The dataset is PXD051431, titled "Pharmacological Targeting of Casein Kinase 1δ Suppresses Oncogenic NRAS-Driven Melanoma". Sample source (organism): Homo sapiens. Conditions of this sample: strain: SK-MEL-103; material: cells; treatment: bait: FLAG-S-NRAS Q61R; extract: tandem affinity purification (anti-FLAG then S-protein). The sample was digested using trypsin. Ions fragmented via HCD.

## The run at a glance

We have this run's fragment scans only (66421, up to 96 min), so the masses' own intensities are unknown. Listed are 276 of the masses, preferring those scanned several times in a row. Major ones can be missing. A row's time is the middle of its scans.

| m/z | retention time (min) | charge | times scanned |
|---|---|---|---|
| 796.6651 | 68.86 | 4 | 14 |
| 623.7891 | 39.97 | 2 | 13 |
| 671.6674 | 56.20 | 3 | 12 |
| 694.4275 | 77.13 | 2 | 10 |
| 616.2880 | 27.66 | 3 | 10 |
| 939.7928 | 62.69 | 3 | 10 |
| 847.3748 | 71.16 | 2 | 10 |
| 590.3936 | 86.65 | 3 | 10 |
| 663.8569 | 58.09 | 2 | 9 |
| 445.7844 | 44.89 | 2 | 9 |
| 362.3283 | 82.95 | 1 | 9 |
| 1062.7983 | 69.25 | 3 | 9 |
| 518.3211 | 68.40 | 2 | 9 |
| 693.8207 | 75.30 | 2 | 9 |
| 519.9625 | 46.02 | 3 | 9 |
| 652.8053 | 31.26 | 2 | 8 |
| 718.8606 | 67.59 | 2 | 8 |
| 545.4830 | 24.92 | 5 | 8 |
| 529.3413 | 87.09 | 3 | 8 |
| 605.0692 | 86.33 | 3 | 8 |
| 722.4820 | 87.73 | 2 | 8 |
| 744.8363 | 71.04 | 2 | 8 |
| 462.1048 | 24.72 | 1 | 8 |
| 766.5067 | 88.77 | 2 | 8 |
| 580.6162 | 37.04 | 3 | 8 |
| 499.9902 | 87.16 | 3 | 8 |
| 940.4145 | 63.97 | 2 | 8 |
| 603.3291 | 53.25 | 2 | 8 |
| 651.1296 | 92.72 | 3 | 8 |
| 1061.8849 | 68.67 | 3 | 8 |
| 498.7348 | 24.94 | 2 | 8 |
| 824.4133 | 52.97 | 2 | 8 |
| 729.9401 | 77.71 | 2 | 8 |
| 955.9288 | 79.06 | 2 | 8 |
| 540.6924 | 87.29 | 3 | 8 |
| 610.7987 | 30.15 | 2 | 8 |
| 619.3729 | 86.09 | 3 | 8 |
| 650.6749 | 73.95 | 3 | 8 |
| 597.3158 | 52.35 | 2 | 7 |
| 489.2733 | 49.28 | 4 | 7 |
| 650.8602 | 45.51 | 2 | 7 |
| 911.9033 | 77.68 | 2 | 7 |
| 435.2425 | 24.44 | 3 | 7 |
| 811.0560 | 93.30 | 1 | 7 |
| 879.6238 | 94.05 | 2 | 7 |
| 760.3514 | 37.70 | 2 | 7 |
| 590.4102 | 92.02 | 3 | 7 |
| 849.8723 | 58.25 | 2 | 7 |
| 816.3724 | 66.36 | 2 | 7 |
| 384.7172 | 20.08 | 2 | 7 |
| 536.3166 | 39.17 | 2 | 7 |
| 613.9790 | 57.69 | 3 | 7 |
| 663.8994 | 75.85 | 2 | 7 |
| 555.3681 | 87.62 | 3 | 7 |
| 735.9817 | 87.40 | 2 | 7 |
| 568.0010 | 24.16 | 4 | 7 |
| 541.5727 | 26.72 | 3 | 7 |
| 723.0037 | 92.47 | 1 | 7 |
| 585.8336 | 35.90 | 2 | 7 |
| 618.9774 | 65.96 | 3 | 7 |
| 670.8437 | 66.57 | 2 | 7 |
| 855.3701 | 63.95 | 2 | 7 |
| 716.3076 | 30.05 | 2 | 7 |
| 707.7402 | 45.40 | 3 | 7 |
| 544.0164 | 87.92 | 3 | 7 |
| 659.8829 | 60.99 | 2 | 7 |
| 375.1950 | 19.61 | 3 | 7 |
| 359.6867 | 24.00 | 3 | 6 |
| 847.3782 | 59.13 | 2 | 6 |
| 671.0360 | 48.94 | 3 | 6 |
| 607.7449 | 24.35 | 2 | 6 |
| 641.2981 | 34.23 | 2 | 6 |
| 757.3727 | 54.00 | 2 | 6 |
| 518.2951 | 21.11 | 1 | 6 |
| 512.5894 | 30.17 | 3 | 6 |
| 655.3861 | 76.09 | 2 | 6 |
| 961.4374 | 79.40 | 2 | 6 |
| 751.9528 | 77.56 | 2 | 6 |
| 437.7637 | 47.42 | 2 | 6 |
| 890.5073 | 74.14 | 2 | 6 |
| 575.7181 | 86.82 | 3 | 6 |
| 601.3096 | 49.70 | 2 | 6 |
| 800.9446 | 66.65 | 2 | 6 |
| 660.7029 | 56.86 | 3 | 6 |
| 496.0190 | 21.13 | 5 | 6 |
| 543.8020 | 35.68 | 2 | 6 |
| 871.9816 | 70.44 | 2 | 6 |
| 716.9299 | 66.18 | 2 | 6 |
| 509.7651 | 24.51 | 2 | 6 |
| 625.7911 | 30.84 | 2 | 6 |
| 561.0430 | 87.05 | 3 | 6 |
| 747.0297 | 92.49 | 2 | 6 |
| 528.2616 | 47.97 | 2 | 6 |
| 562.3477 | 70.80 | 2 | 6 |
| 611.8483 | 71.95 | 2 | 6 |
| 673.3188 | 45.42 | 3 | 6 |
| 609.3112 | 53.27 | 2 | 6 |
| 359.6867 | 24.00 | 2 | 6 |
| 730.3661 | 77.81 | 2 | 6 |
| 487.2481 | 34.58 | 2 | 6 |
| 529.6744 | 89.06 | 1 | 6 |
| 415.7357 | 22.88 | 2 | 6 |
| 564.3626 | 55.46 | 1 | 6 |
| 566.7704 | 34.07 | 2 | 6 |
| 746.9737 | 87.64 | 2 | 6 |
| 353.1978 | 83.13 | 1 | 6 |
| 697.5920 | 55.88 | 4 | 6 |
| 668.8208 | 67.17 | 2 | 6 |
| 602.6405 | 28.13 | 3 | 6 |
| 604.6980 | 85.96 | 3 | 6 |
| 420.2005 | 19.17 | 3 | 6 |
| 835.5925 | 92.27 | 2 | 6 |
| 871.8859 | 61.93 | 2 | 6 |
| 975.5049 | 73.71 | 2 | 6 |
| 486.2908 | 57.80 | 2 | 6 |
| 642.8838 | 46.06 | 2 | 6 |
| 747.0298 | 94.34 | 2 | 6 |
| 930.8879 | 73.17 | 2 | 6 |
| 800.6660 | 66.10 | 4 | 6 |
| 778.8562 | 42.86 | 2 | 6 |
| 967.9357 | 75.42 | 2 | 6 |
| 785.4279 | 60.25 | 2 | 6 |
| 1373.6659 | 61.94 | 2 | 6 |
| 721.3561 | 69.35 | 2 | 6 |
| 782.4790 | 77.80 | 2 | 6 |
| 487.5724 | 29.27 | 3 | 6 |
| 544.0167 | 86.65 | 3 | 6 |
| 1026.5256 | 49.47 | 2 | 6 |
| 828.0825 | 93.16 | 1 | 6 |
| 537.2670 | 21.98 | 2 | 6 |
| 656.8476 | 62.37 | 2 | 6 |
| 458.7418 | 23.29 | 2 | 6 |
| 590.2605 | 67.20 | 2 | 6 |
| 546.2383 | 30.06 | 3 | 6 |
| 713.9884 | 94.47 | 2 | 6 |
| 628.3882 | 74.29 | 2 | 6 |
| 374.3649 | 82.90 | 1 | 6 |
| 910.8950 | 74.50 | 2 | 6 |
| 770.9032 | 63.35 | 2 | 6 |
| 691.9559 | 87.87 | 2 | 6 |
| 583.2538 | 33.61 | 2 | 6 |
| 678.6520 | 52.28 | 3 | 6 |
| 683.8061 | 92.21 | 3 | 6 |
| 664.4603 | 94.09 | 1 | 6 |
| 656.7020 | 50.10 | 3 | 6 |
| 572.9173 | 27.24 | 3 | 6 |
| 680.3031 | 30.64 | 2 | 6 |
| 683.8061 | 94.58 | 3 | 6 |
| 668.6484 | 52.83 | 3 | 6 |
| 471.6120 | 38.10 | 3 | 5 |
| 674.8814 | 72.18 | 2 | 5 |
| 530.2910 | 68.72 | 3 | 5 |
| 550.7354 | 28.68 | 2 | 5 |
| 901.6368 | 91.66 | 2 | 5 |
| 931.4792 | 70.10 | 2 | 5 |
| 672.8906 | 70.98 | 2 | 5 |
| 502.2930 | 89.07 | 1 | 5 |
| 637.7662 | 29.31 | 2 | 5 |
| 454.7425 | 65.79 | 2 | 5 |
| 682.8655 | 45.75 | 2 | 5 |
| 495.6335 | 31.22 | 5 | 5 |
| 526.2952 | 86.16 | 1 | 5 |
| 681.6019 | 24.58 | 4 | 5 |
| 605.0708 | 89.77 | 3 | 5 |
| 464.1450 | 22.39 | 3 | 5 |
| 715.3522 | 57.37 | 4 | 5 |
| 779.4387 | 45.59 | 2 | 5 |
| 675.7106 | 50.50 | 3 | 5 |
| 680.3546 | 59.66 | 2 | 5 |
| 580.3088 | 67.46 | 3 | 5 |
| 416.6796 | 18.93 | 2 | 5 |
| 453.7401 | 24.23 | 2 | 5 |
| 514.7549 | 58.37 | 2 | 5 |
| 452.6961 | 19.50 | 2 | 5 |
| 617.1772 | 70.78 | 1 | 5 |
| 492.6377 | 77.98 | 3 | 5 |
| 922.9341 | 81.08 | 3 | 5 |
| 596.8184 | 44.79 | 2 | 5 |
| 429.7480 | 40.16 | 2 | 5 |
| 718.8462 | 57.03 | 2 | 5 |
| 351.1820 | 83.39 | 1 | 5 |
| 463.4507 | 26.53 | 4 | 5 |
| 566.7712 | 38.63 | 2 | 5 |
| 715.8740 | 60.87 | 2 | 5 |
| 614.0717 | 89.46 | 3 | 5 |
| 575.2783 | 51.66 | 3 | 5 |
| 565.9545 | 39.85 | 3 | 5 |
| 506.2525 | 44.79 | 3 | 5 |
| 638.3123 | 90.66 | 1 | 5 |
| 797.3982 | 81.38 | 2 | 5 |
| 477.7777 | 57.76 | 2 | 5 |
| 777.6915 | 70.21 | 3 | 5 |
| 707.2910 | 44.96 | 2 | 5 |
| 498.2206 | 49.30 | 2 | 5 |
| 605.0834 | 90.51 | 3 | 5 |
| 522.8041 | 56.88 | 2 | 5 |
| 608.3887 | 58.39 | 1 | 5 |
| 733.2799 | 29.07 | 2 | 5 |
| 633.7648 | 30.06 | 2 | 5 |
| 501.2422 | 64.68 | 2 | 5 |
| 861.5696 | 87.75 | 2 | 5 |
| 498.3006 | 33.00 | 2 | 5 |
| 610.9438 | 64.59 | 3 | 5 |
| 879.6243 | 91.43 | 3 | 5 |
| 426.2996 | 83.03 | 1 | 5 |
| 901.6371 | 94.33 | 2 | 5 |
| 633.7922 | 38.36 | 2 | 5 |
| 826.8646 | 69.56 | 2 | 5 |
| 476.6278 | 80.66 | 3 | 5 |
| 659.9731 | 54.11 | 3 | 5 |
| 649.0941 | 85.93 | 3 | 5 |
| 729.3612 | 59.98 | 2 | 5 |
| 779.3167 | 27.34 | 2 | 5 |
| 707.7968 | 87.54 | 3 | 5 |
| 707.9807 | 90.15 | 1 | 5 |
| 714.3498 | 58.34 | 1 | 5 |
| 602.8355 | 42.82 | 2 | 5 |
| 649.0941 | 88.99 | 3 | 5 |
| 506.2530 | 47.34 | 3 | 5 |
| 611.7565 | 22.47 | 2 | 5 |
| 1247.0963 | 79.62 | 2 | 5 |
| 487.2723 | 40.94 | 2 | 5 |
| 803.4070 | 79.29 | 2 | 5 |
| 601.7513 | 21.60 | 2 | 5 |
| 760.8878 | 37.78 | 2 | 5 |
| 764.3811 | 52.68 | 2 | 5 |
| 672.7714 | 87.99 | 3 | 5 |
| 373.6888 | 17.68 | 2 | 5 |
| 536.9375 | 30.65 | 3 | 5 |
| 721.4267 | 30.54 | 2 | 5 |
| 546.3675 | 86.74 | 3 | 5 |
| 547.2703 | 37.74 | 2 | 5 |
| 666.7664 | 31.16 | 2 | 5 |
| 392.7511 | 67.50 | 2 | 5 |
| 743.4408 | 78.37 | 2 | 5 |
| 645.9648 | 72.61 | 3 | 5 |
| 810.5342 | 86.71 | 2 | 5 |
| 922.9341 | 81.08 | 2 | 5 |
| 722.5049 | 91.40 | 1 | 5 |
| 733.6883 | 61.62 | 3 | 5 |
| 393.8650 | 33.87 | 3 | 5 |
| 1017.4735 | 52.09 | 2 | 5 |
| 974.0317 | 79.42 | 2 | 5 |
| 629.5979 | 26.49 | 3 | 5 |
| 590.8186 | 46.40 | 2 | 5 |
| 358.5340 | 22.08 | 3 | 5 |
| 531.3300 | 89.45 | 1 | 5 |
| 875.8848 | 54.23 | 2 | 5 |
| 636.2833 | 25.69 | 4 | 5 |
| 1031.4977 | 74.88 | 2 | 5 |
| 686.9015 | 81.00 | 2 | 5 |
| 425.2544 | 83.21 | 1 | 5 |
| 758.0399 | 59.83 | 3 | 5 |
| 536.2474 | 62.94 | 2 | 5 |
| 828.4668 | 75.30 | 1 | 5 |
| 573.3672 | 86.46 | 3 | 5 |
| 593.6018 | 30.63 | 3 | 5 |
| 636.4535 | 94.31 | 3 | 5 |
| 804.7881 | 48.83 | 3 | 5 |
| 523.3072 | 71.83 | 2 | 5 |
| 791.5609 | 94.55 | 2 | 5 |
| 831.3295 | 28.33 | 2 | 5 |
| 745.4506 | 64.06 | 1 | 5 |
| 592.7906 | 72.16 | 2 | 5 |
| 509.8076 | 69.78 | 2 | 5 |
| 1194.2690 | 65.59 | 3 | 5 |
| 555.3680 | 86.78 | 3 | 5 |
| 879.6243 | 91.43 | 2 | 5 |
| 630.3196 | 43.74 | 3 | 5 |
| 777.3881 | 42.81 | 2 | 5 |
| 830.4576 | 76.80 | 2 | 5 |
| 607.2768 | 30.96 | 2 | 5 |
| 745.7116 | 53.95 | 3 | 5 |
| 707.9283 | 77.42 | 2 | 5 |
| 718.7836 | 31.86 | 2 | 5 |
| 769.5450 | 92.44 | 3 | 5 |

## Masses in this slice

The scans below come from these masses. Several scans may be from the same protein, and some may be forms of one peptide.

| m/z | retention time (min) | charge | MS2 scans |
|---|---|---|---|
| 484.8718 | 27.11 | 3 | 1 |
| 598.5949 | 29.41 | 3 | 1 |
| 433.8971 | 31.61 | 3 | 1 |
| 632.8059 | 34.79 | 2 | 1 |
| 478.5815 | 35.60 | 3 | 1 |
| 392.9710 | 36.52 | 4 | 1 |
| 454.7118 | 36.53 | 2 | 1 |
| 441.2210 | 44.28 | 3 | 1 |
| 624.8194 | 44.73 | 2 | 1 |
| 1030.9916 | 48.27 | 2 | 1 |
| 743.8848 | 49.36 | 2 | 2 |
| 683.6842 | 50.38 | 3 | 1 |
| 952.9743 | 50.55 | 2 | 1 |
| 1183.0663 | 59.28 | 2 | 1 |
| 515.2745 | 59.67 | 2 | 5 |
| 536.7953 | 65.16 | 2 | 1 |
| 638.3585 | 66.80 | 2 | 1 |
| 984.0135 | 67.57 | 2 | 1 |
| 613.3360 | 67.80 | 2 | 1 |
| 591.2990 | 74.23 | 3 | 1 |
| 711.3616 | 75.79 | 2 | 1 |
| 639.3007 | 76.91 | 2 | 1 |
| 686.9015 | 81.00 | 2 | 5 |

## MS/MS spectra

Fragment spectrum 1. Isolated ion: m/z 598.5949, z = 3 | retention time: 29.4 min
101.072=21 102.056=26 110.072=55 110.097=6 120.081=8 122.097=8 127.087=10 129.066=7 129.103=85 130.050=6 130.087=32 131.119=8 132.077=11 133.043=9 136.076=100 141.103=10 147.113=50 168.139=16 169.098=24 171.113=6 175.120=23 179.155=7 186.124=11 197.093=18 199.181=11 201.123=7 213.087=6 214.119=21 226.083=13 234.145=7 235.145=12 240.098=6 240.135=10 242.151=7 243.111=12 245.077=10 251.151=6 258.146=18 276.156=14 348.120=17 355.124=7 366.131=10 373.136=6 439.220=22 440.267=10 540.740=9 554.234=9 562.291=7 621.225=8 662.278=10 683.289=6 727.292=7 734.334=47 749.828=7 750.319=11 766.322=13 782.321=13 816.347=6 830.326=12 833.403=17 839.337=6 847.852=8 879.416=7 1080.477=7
Peak assignments: y1 +K (147.113), y2 +E (276.156), y3 +Y (439.220), y5 +ED (683.289), y6 +M[Oxidation] (830.326), y8 +HL (1080.477), y8++ (540.740), y10++ +NE (662.278), y13++ +NQE (847.852), b2 +VN (214.119), y1-H2O (129.103), y1-NH3 (130.087), y2-H2O (258.146), y6-CH4SO (766.322), y7-CH4SO (879.416), y12-NH3++ (782.321), y13-NH3++ (839.337), b2-NH3 (197.093), a2 (186.124), internal NQ (243.111), internal ED (245.077), internal HL (251.151), internal ENE-H2O (355.124), internal ENE (373.136), imm. Q (101.072), imm. E (102.056), imm. H (110.072), imm. Y (136.076)
Likeliest peptide: VNQENEHLM[Oxidation]EDYEK, 99%

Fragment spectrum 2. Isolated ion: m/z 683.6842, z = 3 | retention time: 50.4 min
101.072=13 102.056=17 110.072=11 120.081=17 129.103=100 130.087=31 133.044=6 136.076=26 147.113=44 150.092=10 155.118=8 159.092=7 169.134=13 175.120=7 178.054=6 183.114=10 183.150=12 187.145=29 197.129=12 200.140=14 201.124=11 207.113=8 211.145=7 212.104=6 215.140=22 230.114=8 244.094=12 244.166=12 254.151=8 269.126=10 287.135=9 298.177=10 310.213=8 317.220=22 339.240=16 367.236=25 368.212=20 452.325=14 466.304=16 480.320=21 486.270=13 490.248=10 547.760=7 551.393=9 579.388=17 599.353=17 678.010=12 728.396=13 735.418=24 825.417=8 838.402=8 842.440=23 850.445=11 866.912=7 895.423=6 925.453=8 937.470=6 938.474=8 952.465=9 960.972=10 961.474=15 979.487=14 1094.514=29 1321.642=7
Peak assignments: y1 +K (147.113), y3 +GL (317.220), y6 +FRD (735.418), y6++ (368.212), y7 +D (850.445), y8 +E (979.487), y8++ (490.248), y9 +D (1094.514), y9++ (547.760), y11 +NI (1321.642), y16++ (925.453), y17++ +A (960.972), b2 +KA (200.140), b5 +GTQ (486.270), b6 +I (599.353), b7 +E (728.396), b8 +N (842.440), b15++ (866.912), b16++ +G (895.423), y1-H2O (129.103), y1-NH3 (130.087), y8-H2O (961.474), y17-NH3++ (952.465), b2-NH3 (183.114), b8-NH3 (825.417), prec-NH3+++ (678.010), internal TQ-H2O (212.104), internal TQ (230.114), internal EN (244.094), internal GTQ-H2O (269.126), internal GTQ (287.135), imm. Q (101.072), imm. E (102.056), imm. F (120.081)
Likeliest peptide: KAGTQIENIDEDFRDGLK, 99%

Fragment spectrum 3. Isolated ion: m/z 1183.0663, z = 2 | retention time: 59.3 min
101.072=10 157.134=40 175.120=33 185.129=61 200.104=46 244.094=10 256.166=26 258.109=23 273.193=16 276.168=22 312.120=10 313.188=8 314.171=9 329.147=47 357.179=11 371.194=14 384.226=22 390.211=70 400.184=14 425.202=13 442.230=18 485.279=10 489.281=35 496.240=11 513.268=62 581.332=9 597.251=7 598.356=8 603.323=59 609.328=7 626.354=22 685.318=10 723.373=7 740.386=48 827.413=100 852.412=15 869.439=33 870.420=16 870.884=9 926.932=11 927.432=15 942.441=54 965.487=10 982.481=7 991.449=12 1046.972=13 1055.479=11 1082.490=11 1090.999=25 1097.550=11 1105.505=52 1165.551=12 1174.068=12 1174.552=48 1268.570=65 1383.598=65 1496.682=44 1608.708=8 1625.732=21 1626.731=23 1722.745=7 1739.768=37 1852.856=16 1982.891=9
Peak assignments: y1 +R (175.120), y2 +T (276.168), y3 +N (390.211), y4 +V (489.281), y5 +N (603.323), y7 +SH (827.413), y8 +D (942.441), y9 +Y (1105.505), y10 +Y (1268.570), y11 +D (1383.598), y12 +L (1496.682), y14 +NE (1739.768), y15 +L (1852.856), y15++ (926.932), y16++ +E (991.449), y17++ +Q (1055.479), y18++ +A (1090.999), b2 +AI (185.129), b3 +A (256.166), b4 +Q (384.226), b5 +E (513.268), b6 +L (626.354), b8 +NE (869.439), b10 +LD (1097.550), b14 (1625.732), y14-NH3 (1722.745), y17-NH3++ (1046.972), y18-NH3++ (1082.490), b5-NH3 (496.240), b6-NH3 (609.328), b7-NH3 (723.373), b8-NH3 (852.412), b14-NH3 (1608.708), a2 (157.134), a6 (598.356), prec-NH3++ (1174.552), internal AQ (200.104), internal NE (244.094), internal QE (258.109), internal IAQ (313.188), internal AQE (329.147), internal ELN (357.179), internal QEL (371.194), internal IAQE (442.230), imm. Q (101.072), y15++ M+1 (927.432), b14 M+1 (1626.731)
Likeliest peptide: AIAQELNELDYYDSHNVNTR, 99%

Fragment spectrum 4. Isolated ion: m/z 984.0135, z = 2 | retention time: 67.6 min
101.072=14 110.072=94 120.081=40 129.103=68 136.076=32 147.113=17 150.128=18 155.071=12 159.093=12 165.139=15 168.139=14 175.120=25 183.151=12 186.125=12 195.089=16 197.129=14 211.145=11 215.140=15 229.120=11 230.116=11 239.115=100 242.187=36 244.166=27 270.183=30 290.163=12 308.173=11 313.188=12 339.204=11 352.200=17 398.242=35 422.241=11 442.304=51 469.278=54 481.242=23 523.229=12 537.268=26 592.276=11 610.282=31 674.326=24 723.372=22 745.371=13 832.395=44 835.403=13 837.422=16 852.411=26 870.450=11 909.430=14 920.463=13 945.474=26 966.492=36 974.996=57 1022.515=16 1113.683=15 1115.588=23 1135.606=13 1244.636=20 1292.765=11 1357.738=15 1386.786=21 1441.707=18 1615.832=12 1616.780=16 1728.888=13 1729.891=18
Peak assignments: y1 +K (147.113), y3 +QF (422.241), y4 +D (537.268), y5 +H (674.326), y6 +A (745.371), y7 +S (832.395), y8 +I (945.474), y10 +GL (1115.588), y11 +E (1244.636), y15 (1728.888), b2 +HT (239.115), b3 +I (352.200), b4 +E (481.242), b5 +E (610.282), b6 +I (723.372), b7 +E (852.411), b8 +G (909.430), b9 +L (1022.515), b10 +I (1135.606), b15++ (837.422), y1-H2O (129.103), b5-H2O (592.276), prec-H2O++ (974.996), internal TI-H2O (197.129), internal TI (215.140), imm. Q (101.072), imm. H (110.072), imm. F (120.081), y15 M+1 (1729.891)
Likeliest peptide: HTIEEIEGLISAHDQFK, 90%

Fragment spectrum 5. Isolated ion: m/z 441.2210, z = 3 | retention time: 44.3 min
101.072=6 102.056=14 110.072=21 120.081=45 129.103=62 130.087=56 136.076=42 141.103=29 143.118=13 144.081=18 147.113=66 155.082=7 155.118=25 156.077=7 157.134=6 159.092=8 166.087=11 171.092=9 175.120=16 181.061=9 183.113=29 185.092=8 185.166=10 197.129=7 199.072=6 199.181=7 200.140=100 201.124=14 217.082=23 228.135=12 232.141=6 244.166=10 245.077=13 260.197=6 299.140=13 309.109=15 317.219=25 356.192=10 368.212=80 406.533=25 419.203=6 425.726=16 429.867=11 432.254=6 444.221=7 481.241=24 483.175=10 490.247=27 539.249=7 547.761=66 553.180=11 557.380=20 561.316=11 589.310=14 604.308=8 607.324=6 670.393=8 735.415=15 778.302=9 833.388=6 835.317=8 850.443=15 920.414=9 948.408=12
Relative to scan 2, this peptide measures about 727.39 Da lighter. Shared peaks include that scan's y1, y3, y6, y6++, y7, y8++ and y9++.
Peak assignments: y1 +K (147.113), y2 +L (260.197), y3 +G (317.219), y6 +FRD (735.415), y6++ (368.212), y7 +D (850.443), y7++ (425.726), y8++ +E (490.247), y9++ +D (547.761), y10++ +I (604.308), b2 +NI (228.135), y1-H2O (129.103), y1-NH3 (130.087), y8-H2O++ (481.241), y9-NH3++ (539.249), a2 (200.140), internal DE-CO (217.082), internal DE (245.077), internal DFR (419.203), imm. E (102.056), imm. F (120.081)
Likeliest peptide: NIDEDFRDGLK, 99%

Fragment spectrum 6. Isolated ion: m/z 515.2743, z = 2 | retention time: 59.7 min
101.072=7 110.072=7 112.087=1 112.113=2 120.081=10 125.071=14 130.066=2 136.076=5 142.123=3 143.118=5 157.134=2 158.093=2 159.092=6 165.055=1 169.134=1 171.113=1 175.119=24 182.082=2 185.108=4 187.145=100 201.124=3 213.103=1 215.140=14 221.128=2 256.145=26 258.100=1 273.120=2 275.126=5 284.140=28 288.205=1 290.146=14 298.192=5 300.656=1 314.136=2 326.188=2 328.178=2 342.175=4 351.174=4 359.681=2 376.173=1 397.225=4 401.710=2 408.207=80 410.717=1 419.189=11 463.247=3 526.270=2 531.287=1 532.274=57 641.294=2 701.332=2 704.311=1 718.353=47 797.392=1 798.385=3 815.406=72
Peak assignments: y1 +R (175.119), y2 +D (290.146), y3 +E (419.189), y4 +L (532.274), y5 +W (718.353), y5++ (359.681), y6 +P (815.406), y6++ (408.207), b2 +TI (215.140), y1-NH3 (158.093), y2-NH3 (273.120), y5-NH3 (701.332), y6-H2O (797.392), y6-NH3 (798.385), a2 (187.145), internal PW-CO (256.145), internal PW (284.140), internal IPW (397.225), internal PWLE (526.270), internal PWLED (641.294), imm. R-NH3 (112.087), imm. W (159.092)
Likeliest peptide: TIPWLEDR, 99%

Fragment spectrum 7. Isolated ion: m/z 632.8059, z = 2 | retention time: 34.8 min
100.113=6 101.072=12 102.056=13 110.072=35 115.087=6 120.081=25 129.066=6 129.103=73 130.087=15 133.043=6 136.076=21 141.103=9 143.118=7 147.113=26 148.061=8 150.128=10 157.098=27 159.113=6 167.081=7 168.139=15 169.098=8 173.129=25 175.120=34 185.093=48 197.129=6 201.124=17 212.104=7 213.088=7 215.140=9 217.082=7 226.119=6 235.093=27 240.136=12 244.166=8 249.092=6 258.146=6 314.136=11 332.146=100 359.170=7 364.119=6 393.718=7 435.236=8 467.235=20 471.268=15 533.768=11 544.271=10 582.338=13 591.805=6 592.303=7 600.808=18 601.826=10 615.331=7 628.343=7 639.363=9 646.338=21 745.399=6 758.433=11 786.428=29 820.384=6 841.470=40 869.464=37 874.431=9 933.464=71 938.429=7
Peak assignments: y1 +E (148.061), y2 +S (235.093), y3 +P (332.146), b2 +IS (201.124), b4 +NR (471.268), b6 +PA (639.363), b7 +F (786.428), b7++ (393.718), b8 +M[Oxidation] (933.464), b8++ (467.235), y2-H2O (217.082), y3-H2O (314.136), b8-CH4SO (869.464), a2 (173.129), a7 (758.433), prec-CH4SO++ (600.808), imm. E (102.056), imm. F (120.081)
Likeliest peptide: ISNRPAFM[Oxidation]PSE, 50%; alternatively LSNRPAFM[Oxidation]PSE, 50%

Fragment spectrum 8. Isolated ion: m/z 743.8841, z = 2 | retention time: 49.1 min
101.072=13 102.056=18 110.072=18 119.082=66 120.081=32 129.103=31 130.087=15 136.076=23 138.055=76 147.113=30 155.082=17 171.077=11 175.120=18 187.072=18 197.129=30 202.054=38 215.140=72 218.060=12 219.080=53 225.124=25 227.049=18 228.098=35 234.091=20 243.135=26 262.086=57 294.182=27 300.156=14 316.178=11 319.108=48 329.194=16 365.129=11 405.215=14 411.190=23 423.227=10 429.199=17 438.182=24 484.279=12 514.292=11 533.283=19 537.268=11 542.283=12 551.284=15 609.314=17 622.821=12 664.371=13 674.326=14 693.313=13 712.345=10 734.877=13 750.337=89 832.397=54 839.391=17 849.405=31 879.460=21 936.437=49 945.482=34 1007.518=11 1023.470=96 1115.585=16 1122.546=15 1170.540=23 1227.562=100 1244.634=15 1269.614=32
Compared with scan 4, the neutral mass is about 480.26 Da lighter. Shared peaks include scan 4's y1, y4, y5, y7, y8, y10 and y11.
Peak assignments: y1 +K (147.113), y2 +F (294.182), y4 +DQ (537.268), y5 +H (674.326), y7 +SA (832.397), y8 +I (945.482), y10 +GL (1115.585), y11 +E (1244.634), y11++ (622.821), b2 +EI (243.135), b4 +EG (429.199), b5 +L (542.283), y1-H2O (129.103), y1-NH3 (130.087), y3-NH3 (405.215), b2-H2O (225.124), b4-H2O (411.190), a1 (102.056), a2 (215.140), a5 (514.292), prec-H2O++ (734.877), internal IEG (300.156), imm. Q (101.072), imm. H (110.072), imm. F (120.081)
Likeliest peptide: EIEGLISAHDQFK, 99%

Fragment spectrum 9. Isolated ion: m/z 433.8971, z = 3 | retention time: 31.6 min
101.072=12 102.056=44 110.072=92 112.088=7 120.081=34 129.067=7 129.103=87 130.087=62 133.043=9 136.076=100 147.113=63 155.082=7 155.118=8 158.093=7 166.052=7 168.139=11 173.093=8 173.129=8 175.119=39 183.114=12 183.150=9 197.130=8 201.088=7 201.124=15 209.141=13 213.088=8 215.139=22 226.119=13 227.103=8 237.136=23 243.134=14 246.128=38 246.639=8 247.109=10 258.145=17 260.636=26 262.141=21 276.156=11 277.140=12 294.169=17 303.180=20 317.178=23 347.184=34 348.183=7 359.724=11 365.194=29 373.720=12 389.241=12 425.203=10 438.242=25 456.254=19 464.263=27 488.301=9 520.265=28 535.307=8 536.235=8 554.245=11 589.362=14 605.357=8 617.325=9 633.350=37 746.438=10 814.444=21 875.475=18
Peak assignments: y1 +K (147.113), y2 +D (262.141), y3 +Y (425.203), y4 +E (554.245), b2 +HR (294.169), b4 +PE (520.265), b4++ (260.636), b5 +L (633.350), b5++ (317.178), b6 +I (746.438), b6++ (373.720), b7 +E (875.475), b7++ (438.242), y1-H2O (129.103), y1-NH3 (130.087), y4-H2O (536.235), b2-H2O (276.156), b2-NH3 (277.140), a5 (605.357), internal EL-CO (215.139), internal PE (227.103), internal EL (243.134), imm. E (102.056), imm. H (110.072), imm. R-NH3 (112.088), imm. Y (136.076)
Likeliest peptide: HRPELIEYDK, 99%

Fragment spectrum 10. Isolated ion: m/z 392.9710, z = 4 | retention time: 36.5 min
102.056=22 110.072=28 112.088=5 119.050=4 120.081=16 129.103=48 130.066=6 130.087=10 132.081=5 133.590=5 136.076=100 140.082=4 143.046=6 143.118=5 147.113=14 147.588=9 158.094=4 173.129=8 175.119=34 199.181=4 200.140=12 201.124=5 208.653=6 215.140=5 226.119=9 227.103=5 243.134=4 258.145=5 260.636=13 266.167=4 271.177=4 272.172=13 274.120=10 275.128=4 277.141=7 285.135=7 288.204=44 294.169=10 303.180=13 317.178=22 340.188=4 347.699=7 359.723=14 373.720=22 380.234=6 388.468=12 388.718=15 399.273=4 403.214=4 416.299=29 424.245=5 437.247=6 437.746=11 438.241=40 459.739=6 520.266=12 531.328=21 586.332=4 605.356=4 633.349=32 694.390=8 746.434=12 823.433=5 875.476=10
Compared with scan 9, this peptide measures about 269.19 Da heavier. Shared peaks include that scan's b4, b4++, b5, b5++, b6, b6++, b7 and b7++. Shifted by that mass: that scan's y1 to 416.299 (y3 here), y2 to 531.328 (y4 here), y3 to 694.390 (y5 here), y4 to 823.433 (y6 here).
Peak assignments: y1 +R (175.119), y2 +L (288.204), y3 +K (416.299), y3++ (208.653), y4 +D (531.328), y4++ (266.167), y5 +Y (694.390), y5++ (347.699), y6 +E (823.433), b2 +HR (294.169), b2++ (147.588), b4 +PE (520.266), b4++ (260.636), b5 +L (633.349), b5++ (317.178), b6 +I (746.434), b6++ (373.720), b7 +E (875.476), b7++ (438.241), y1-NH3 (158.094), y2-NH3 (271.177), y3-NH3 (399.273), y3-NH3++ (200.140), y6-H2O++ (403.214), b2-NH3 (277.141), a5 (605.356), prec-H2O++++ (388.468), prec-NH3++++ (388.718), internal EL-CO (215.140), internal PE (227.103), internal EL (243.134), internal PEL (340.188), imm. E (102.056), imm. H (110.072), imm. R-NH3 (112.088), imm. Y (136.076)
Likeliest peptide: HRPELIEYDKLR, 99%

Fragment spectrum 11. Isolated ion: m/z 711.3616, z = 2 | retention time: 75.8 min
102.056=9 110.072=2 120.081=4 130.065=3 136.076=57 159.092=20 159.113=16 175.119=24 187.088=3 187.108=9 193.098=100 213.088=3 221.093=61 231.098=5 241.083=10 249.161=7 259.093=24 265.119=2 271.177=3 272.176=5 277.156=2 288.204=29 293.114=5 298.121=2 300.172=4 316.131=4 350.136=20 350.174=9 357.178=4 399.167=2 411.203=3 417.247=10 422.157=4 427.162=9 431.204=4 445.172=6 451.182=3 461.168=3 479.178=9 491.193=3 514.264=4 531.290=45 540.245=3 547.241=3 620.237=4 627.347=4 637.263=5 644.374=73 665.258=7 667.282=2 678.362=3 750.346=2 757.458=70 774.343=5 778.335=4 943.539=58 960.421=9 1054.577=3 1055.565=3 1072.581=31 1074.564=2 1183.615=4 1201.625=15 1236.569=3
Peak assignments: y1 +R (175.119), y2 +I (288.204), y3 +E (417.247), y4 +N (531.290), y5 +L (644.374), y6 +L (757.458), y7 +W (943.539), y8 +E (1072.581), y9 +E (1201.625), b2 +GY (221.093), b3 +E (350.136), b4 +E (479.178), b5 +W (665.258), b6 +L (778.335), y2-NH3 (271.177), y4-NH3 (514.264), y5-NH3 (627.347), y8-H2O (1054.577), y9-H2O (1183.615), b4-H2O (461.168), a2 (193.098), a4 (451.182), a5 (637.263), a6 (750.346), internal EE-CO (231.098), internal EE-H2O (241.083), internal EE (259.093), internal YE-CO (265.119), internal WL-CO (272.176), internal YE (293.114), internal EW-H2O (298.121), internal WL (300.172), internal EW (316.131), internal LNE (357.178), internal YEE (422.157), internal EEW-H2O (427.162), internal EEW (445.172), imm. E (102.056), imm. Y (136.076), imm. W (159.092)
Likeliest peptide: GYEEWLLNEIR, 99%

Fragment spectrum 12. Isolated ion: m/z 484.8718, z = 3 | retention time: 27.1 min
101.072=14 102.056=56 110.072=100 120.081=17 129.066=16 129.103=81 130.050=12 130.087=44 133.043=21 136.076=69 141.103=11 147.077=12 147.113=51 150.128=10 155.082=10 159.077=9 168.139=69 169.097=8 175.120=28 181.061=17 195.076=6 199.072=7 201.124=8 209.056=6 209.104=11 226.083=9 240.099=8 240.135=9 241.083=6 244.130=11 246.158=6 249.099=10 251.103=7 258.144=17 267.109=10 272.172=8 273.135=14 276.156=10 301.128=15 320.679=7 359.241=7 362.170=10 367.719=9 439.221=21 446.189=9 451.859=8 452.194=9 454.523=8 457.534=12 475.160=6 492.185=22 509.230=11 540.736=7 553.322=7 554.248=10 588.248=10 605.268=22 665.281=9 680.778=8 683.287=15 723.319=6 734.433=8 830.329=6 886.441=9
Against scan 1, this peptide measures about 341.17 Da lighter. Shared peaks include scan 1's y1, y2, y3, y5, y6 and y8++.
Peak assignments: y1 +K (147.113), y2 +E (276.156), y3 +Y (439.221), y4 +D (554.248), y5 +E (683.287), y6 +M[Oxidation] (830.329), y8++ +HL (540.736), y9++ +E (605.268), y1-H2O (129.103), y1-NH3 (130.087), y2-H2O (258.144), y5-H2O (665.281), b2-H2O (226.083), b4-H2O (492.185), a1 (102.056), internal EH-H2O (249.099), internal EH (267.109), imm. H (110.072), imm. Y (136.076)
Likeliest peptide: ENEHLM[Oxidation]EDYEK, 99%

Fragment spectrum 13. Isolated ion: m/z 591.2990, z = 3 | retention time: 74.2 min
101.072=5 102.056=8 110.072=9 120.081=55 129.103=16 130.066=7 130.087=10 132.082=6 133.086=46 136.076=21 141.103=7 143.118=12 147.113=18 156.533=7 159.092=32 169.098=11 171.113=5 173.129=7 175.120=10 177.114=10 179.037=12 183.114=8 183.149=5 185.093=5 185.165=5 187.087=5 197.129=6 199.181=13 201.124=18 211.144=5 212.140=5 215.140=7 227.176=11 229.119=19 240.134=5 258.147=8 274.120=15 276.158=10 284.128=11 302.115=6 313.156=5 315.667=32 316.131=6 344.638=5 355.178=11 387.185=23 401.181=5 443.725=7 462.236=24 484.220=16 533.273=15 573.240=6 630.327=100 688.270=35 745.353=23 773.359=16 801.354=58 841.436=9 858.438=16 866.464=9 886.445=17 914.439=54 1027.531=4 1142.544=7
Peak assignments: y1 +K (147.113), y2 +E (276.158), y3 +W (462.236), y4 +A (533.273), y5 +P (630.327), y5++ (315.667), y6 +D (745.353), y7 +L (858.438), b2 +DW (302.115), b4 +DR (573.240), b5 +D (688.270), b5++ (344.638), b6 +L (801.354), b6++ (401.181), b7 +L (914.439), b8 +L (1027.531), b9 +D (1142.544), y1-H2O (129.103), y1-NH3 (130.087), y2-H2O (258.147), a2 (274.120), a6 (773.359), a7 (886.445), internal PA-CO (141.103), internal PA (169.098), internal LL-CO (199.181), internal DL-CO (201.124), internal LL (227.176), internal DL (229.119), internal WE (316.131), internal PAW (355.178), internal PAWE (484.220), imm. E (102.056), imm. W (159.092)
Likeliest peptide: DWDRDLLLDPAWEK, 99%

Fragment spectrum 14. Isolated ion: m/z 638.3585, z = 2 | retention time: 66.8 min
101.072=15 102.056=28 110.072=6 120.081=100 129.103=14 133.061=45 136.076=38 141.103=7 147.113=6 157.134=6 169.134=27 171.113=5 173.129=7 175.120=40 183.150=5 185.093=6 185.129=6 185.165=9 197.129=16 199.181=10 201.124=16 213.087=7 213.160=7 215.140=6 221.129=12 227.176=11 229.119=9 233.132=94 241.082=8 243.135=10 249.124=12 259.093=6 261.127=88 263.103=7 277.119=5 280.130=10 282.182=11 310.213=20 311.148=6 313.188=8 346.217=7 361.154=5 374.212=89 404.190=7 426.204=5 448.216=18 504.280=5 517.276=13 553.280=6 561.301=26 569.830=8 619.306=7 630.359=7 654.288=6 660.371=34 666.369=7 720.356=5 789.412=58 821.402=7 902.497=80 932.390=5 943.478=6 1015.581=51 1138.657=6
Peak assignments: y1 +R (175.120), y4 +SGE (448.216), y5 +I (561.301), y6 +V (660.371), y7 +E (789.412), y8 +L (902.497), y9 +L (1015.581), b2 +M[Oxidation]L (261.127), b3 +L (374.212), b2-CH4SO (197.129), b3-CH4SO (310.213), a2 (233.132), a3 (346.217), internal IS-CO (173.129), internal VI-CO (185.165), internal LL-CO (199.181), internal IS (201.124), internal VI (213.160), internal LE-CO (215.140), internal LL (227.176), internal EV (229.119), internal LE (243.135), imm. E (102.056)
Likeliest peptide: M[Oxidation]LLLEVISGER, 99%

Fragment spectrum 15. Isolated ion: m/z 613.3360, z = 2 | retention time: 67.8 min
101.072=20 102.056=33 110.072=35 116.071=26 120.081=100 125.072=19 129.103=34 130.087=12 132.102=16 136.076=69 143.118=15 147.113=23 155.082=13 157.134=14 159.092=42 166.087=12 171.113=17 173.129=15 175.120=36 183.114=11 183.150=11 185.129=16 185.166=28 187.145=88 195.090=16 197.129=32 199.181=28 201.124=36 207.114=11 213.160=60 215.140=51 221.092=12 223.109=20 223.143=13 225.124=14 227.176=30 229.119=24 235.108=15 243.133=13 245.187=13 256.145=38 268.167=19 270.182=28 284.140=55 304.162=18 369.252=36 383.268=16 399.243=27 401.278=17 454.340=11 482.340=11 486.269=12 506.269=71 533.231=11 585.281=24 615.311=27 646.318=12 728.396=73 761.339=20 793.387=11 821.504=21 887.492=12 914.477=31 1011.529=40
Against scan 6, this peptide measures about 196.12 Da heavier. Recurring here: scan 6's b2. Shifted by that mass: scan 6's y2 to 486.269 (y4 here), y3 to 615.311 (y5 here), y4 to 728.396 (y6 here), y5 to 914.477 (y7 here).
Peak assignments: y1 +P (116.071), y4 +DRV (486.269), y5 +E (615.311), y6 +L (728.396), y7 +W (914.477), b2 +TI (215.140), b8 (1011.529), b8++ (506.269), b2-H2O (197.129), a2 (187.145), imm. E (102.056), imm. W (159.092)
Likeliest peptide: TIPWLEDRVP, 99%

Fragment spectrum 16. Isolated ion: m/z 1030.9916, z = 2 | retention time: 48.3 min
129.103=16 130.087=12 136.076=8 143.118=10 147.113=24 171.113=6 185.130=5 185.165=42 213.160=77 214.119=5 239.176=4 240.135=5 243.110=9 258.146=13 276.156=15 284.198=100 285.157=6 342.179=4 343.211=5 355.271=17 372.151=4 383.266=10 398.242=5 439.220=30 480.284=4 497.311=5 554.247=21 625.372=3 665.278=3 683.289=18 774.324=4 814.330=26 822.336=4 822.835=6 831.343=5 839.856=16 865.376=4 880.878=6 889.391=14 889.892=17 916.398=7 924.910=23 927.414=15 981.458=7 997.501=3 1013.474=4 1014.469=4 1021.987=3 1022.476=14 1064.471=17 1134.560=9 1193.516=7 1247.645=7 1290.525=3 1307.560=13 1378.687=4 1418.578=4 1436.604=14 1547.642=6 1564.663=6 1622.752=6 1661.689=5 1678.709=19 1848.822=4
Against scan 1, this peptide measures about 267.21 Da heavier. The peaks in common include scan 1's y1, y2, y3 and y5. Moved by the same mass, divided by the ion's charge: that scan's y13++ to 981.458 (y16++ here).
Peak assignments: y1 +K (147.113), y2 +E (276.156), y3 +Y (439.220), y4 +D (554.247), y5 +E (683.289), y6 +M (814.330), y7 +L (927.414), y8 +H (1064.471), y9 +E (1193.516), y10 +N (1307.560), y11 +E (1436.604), y12 +Q (1564.663), y13 +N (1678.709), y13++ (839.856), y14++ +V (889.391), y15 +A (1848.822), y15++ (924.910), y16++ +L (981.458), b2 +VL (213.160), b3 +A (284.198), b4 +V (383.266), b5 +N (497.311), b6 +Q (625.372), b9 +ENE (997.501), b10 +H (1134.560), b11 +L (1247.645), b12 +M (1378.687), b14 +ED (1622.752), y1-H2O (129.103), y1-NH3 (130.087), y2-H2O (258.146), y5-H2O (665.278), y10-NH3 (1290.525), y12-NH3 (1547.642), y12-NH3++ (774.324), y13-NH3 (1661.689), y13-NH3++ (831.343), y14-NH3++ (880.878), y15-NH3++ (916.398), b5-NH3 (480.284), a2 (185.165), a4 (355.271), prec-H2O++ (1021.987), prec-NH3++ (1022.476), internal AV-CO (143.118), internal AV (171.113), internal LA (185.130), internal VN (214.119), internal NQ (243.110), internal AVN (285.157), internal VNQ (342.179), internal NQE (372.151), internal LAVN (398.242), imm. Y (136.076), y14++ M+1 (889.892)
Likeliest peptide: VLAVNQENEHLMEDYEK, 99%

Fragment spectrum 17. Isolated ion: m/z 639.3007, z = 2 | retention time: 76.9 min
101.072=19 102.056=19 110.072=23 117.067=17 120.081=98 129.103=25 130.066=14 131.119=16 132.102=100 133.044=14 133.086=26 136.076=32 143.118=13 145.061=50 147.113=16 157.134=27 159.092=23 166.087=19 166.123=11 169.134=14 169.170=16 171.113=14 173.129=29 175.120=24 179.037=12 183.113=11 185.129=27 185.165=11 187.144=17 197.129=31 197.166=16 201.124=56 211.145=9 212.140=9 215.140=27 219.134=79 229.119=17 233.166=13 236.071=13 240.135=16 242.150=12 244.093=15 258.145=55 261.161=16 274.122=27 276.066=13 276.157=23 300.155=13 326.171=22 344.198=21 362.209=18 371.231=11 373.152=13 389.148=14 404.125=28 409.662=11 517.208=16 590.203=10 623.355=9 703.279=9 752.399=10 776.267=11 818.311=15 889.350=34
Peak assignments: y1 +L (132.102), y2 +S (219.134), y3 +G (276.157), b2 +IC[Carbamidomethyl] (274.122), b3 +D (389.148), b4 +Q (517.208), b5 +W (703.279), b6 +D (818.311), b7 +A (889.350), y2-H2O (201.124), y3-H2O (258.145), y4-H2O (371.231), internal ALG (242.150), internal DAL (300.155), internal WDA (373.152), internal C[Carbamidomethyl]DQ (404.125), internal C[Carbamidomethyl]DQW (590.203), imm. Q (101.072), imm. C(cam) (133.044), imm. W (159.092)
Likeliest peptide: IC[Carbamidomethyl]DQWDALGSL, 99%

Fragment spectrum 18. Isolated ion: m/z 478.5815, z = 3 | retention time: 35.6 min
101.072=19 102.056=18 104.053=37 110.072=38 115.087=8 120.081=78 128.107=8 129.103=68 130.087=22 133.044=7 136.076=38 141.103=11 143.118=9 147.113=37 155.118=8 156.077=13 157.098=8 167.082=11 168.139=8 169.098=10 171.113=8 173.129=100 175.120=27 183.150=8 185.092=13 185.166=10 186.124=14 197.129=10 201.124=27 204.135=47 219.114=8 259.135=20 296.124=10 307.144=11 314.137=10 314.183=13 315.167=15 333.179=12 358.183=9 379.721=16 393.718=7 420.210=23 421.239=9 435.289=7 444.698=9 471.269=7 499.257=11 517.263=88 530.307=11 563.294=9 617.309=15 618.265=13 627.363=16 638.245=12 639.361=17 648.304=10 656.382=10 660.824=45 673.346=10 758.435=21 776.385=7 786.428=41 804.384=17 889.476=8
Peak assignments: y1 +K (147.113), y2 +G (204.135), y3 +E (333.179), y4 +S (420.210), y5 +P (517.263), y5++ (259.135), y6 +M (648.304), y11++ (617.309), y12++ +S (660.824), b2 +IS (201.124), b3 +N (315.167), b4 +R (471.269), b6 +PA (639.361), b7 +F (786.428), b7++ (393.718), y1-H2O (129.103), y1-NH3 (130.087), y2-H2O (186.124), y5-H2O (499.257), a2 (173.129), a7 (758.435), internal PA-CO (141.103), internal PS-CO (157.098), internal PS-H2O (167.082), internal PA (169.098), internal PS (185.092), internal AF (219.114), internal PSE-H2O (296.124), internal PSE (314.137), internal SNR (358.183), imm. E (102.056), imm. M (104.053), imm. F (120.081)
Likeliest peptide: ISNRPAFMPSEGK, 50%; alternatively LSNRPAFMPSEGK, 50%

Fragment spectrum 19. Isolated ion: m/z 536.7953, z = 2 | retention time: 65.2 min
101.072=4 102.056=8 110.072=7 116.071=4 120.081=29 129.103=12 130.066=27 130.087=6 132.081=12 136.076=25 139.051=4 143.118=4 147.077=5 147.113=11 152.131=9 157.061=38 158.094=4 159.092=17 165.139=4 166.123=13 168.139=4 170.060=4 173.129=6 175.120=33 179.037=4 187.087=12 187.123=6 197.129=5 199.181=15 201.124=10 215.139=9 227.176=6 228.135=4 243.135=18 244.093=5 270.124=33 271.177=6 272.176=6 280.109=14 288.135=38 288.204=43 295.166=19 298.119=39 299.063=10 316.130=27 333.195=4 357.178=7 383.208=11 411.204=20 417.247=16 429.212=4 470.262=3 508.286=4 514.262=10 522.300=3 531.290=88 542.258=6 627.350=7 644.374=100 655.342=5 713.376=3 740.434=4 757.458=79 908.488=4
Relative to scan 11, this peptide measures about 349.13 Da lighter. The peaks in common include scan 11's y1, y2, y3, y4, y5 and y6. Shifted by that mass: that scan's b5 to 316.130 (b2 here), b6 to 429.212 (b3 here).
Peak assignments: y1 +R (175.120), y2 +I (288.204), y3 +E (417.247), y4 +N (531.290), y5 +L (644.374), y6 +L (757.458), b2 +EW (316.130), b3 +L (429.212), y1-NH3 (158.094), y2-NH3 (271.177), y4-NH3 (514.262), y5-NH3 (627.350), y6-NH3 (740.434), b2-H2O (298.119), b3-H2O (411.204), a1 (102.056), a2 (288.135), internal LL-CO (199.181), internal EI-CO (215.139), internal LL (227.176), internal LN (228.135), internal EI (243.135), internal NE (244.093), internal LNE (357.178), internal LLNE (470.262), imm. W (159.092)
Likeliest peptide: EWLLNEIR, 99%

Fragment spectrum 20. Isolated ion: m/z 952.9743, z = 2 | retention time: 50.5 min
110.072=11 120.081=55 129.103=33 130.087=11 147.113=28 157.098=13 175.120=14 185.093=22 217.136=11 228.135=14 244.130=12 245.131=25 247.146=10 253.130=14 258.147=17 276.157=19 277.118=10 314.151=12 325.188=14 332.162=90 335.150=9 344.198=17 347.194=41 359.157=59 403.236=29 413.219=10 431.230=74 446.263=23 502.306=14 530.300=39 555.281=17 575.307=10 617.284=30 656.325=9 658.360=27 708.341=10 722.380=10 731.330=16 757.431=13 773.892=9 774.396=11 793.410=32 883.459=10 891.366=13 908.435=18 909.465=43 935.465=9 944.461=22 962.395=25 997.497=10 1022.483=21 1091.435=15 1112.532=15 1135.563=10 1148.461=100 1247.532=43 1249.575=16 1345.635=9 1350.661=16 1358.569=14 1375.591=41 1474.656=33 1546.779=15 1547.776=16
Peak assignments: y1 +K (147.113), y2 +E (276.157), y3 +A (347.194), y4 +V (446.263), y5 +E (575.307), y6 +F (722.380), y7 +A (793.410), y8 +N[Deamidated] (908.435), y9 +N (1022.483), y10 +L (1135.563), y12 +TN (1350.661), y14 +PV (1546.779), y14++ (773.892), b2 +KD (244.130), b3 +D (359.157), b5 +PV (555.281), b6 +T (656.325), b8 +NL (883.459), b9 +N (997.497), b10 +N[Deamidated] (1112.532), y1-H2O (129.103), y1-NH3 (130.087), y2-H2O (258.147), prec-NH3++ (944.461), imm. F (120.081), y14++ M+1 (774.396), y14 M+1 (1547.776)
Likeliest peptide: KDDPVTNLNN[Deamidated]AFEVAEK, 99%

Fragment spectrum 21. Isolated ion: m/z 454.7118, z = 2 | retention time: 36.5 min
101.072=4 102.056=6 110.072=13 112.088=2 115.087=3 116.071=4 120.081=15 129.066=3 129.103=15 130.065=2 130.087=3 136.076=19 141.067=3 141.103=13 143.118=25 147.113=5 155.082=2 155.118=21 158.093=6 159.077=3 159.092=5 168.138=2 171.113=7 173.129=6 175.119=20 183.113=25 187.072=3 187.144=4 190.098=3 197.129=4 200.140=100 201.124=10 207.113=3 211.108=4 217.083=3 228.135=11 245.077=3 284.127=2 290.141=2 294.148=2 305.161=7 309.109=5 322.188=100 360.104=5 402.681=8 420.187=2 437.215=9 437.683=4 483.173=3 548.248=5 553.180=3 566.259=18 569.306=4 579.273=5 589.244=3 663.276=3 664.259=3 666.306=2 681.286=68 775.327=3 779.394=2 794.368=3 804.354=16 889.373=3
Relative to scan 5, this peptide measures about 413.23 Da lighter. Recurring here: that scan's b2. Shifted by that mass: that scan's y6 to 322.188 (y2 here), y7 to 437.215 (y3 here).
Peak assignments: y1 +R (175.119), y2 +F (322.188), y3 +D (437.215), y4 +E (566.259), y5 +D (681.286), y6 +I (794.368), b2 +NI (228.135), y1-NH3 (158.093), y2-NH3 (305.161), y3-NH3 (420.187), y4-H2O (548.248), y5-H2O (663.276), y5-NH3 (664.259), b2-NH3 (211.108), a2 (200.140), internal DE-CO (217.083), internal DE (245.077), internal DED (360.104), imm. E (102.056), imm. R-NH3 (112.088), imm. F (120.081)
Likeliest peptide: NIDEDFR, 99%

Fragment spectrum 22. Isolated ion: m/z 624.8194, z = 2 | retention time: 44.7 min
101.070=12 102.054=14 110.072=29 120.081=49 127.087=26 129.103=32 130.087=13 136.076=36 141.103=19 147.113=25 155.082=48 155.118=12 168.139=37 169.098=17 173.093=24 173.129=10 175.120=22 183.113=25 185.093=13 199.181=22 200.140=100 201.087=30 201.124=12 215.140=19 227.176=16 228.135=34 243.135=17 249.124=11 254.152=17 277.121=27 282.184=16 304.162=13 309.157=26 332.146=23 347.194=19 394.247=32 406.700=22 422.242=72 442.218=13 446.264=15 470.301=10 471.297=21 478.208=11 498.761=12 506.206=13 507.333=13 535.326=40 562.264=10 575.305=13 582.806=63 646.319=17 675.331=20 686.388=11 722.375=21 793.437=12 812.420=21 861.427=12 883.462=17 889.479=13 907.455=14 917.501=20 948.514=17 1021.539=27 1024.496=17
Compared with scan 20, this peptide measures about 656.31 Da lighter. Recurring here: that scan's y1, y3, y4, y5 and y6.
Peak assignments: y1 +K (147.113), y3 +AE (347.194), y4 +V (446.264), y5 +E (575.305), y6 +F (722.375), y8 +NA (907.455), b2 +NL (228.135), y1-H2O (129.103), y1-NH3 (130.087), a2 (200.140), imm. E (102.054), imm. F (120.081)
Likeliest peptide: NLNNAFEVAEK, 95%

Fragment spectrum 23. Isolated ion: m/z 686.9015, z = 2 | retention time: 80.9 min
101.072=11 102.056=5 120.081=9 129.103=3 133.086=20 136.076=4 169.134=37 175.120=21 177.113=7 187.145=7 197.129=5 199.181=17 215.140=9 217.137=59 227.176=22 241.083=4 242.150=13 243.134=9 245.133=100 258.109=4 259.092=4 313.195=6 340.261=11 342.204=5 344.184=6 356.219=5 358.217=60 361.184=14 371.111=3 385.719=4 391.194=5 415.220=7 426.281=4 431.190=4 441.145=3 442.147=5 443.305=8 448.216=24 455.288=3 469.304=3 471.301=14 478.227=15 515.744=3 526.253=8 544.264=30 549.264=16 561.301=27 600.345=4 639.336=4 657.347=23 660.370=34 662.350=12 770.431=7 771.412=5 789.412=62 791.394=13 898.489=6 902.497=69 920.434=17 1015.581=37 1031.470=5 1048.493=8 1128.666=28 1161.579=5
Compared with scan 14, the neutral mass is about 97.09 Da heavier. Recurring here: scan 14's y1, y4, y5, y6, y7, y8 and y9. Moved by the same mass: that scan's b2 to 358.217 (b3 here), b3 to 471.301 (b4 here).
Peak assignments: y1 +R (175.120), y3 +GE (361.184), y4 +S (448.216), y5 +I (561.301), y6 +V (660.370), y7 +E (789.412), y8 +L (902.497), y9 +L (1015.581), y10 +L (1128.666), b2 +LM (245.133), b3 +L (358.217), b4 +L (471.301), y4-NH3 (431.190), a2 (217.137), a4 (443.305), internal LL-CO (199.181), internal LE-CO (215.140), internal LL (227.176), internal LE (243.134), internal LLL (340.261), internal LEV (342.204), internal LLE (356.219), internal LLEV (455.288), internal LLLE (469.304), imm. E (102.056)
Likeliest peptide: LMLLLEVISGER, 99%

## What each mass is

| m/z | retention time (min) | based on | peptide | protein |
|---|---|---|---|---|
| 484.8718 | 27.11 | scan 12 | ENEHLM[Oxidation]EDYEK | ACTN4 |
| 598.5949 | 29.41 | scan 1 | VNQENEHLM[Oxidation]EDYEK | ACTN4 |
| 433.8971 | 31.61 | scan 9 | HRPELIEYDK | ACTN4 |
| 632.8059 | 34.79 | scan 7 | ISNRPAFM[Oxidation]PSE (I or L uncertain) | ACTN4 (or a close relative) |
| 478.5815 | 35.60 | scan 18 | ISNRPAFMPSEGK (I or L uncertain) | ACTN4 (or a close relative) |
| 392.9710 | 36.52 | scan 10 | HRPELIEYDKLR | ACTN4 |
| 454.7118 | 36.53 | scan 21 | NIDEDFR | ACTN4 |
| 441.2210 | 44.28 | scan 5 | NIDEDFRDGLK | ACTN4 |
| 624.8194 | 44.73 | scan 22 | NLNNAFEVAEK | ACTN4 |
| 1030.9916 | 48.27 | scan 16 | VLAVNQENEHLMEDYEK | ACTN4 |
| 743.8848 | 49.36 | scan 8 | EIEGLISAHDQFK | ACTN4 |
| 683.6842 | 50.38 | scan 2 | KAGTQIENIDEDFRDGLK | ACTN4 |
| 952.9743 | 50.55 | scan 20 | KDDPVTNLNN[Deamidated]AFEVAEK | ACTN4 |
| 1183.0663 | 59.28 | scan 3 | AIAQELNELDYYDSHNVNTR | ACTN4 |
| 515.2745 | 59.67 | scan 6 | TIPWLEDR | ACTN4 |
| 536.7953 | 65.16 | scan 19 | EWLLNEIR | ACTN4 (or a close relative) |
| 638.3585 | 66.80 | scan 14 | M[Oxidation]LLLEVISGER | ACTN4 (or a close relative) |
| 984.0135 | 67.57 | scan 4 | HTIEEIEGLISAHDQFK | ACTN4 |
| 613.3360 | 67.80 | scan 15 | TIPWLEDRVP | ACTN4 |
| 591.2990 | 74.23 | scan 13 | DWDRDLLLDPAWEK | ACTN4 (or a close relative) |
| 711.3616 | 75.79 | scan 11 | GYEEWLLNEIR | ACTN4 (or a close relative) |
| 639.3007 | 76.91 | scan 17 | IC[Carbamidomethyl]DQWDALGSL | ACTN4 |
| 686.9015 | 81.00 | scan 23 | LMLLLEVISGER | ACTN4 (or a close relative) |

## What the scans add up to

- Scans 1, 2, 3, 4, 5, 6, 7, 8, 9, 10, 11, 12, 13, 14, 15, 16, 17, 18, 19, 20, 21, 22 and 23: 23 peptides of Alpha-actinin-4 (ACTN4, O43707). These scans cover residues 37-50, 66-95, 205-233, 284-300, 312-321, 366-378, 396-406, 475-494, 498-508 and 558-574 of its 911 residues. 7 of the peptides could also come from a close relative.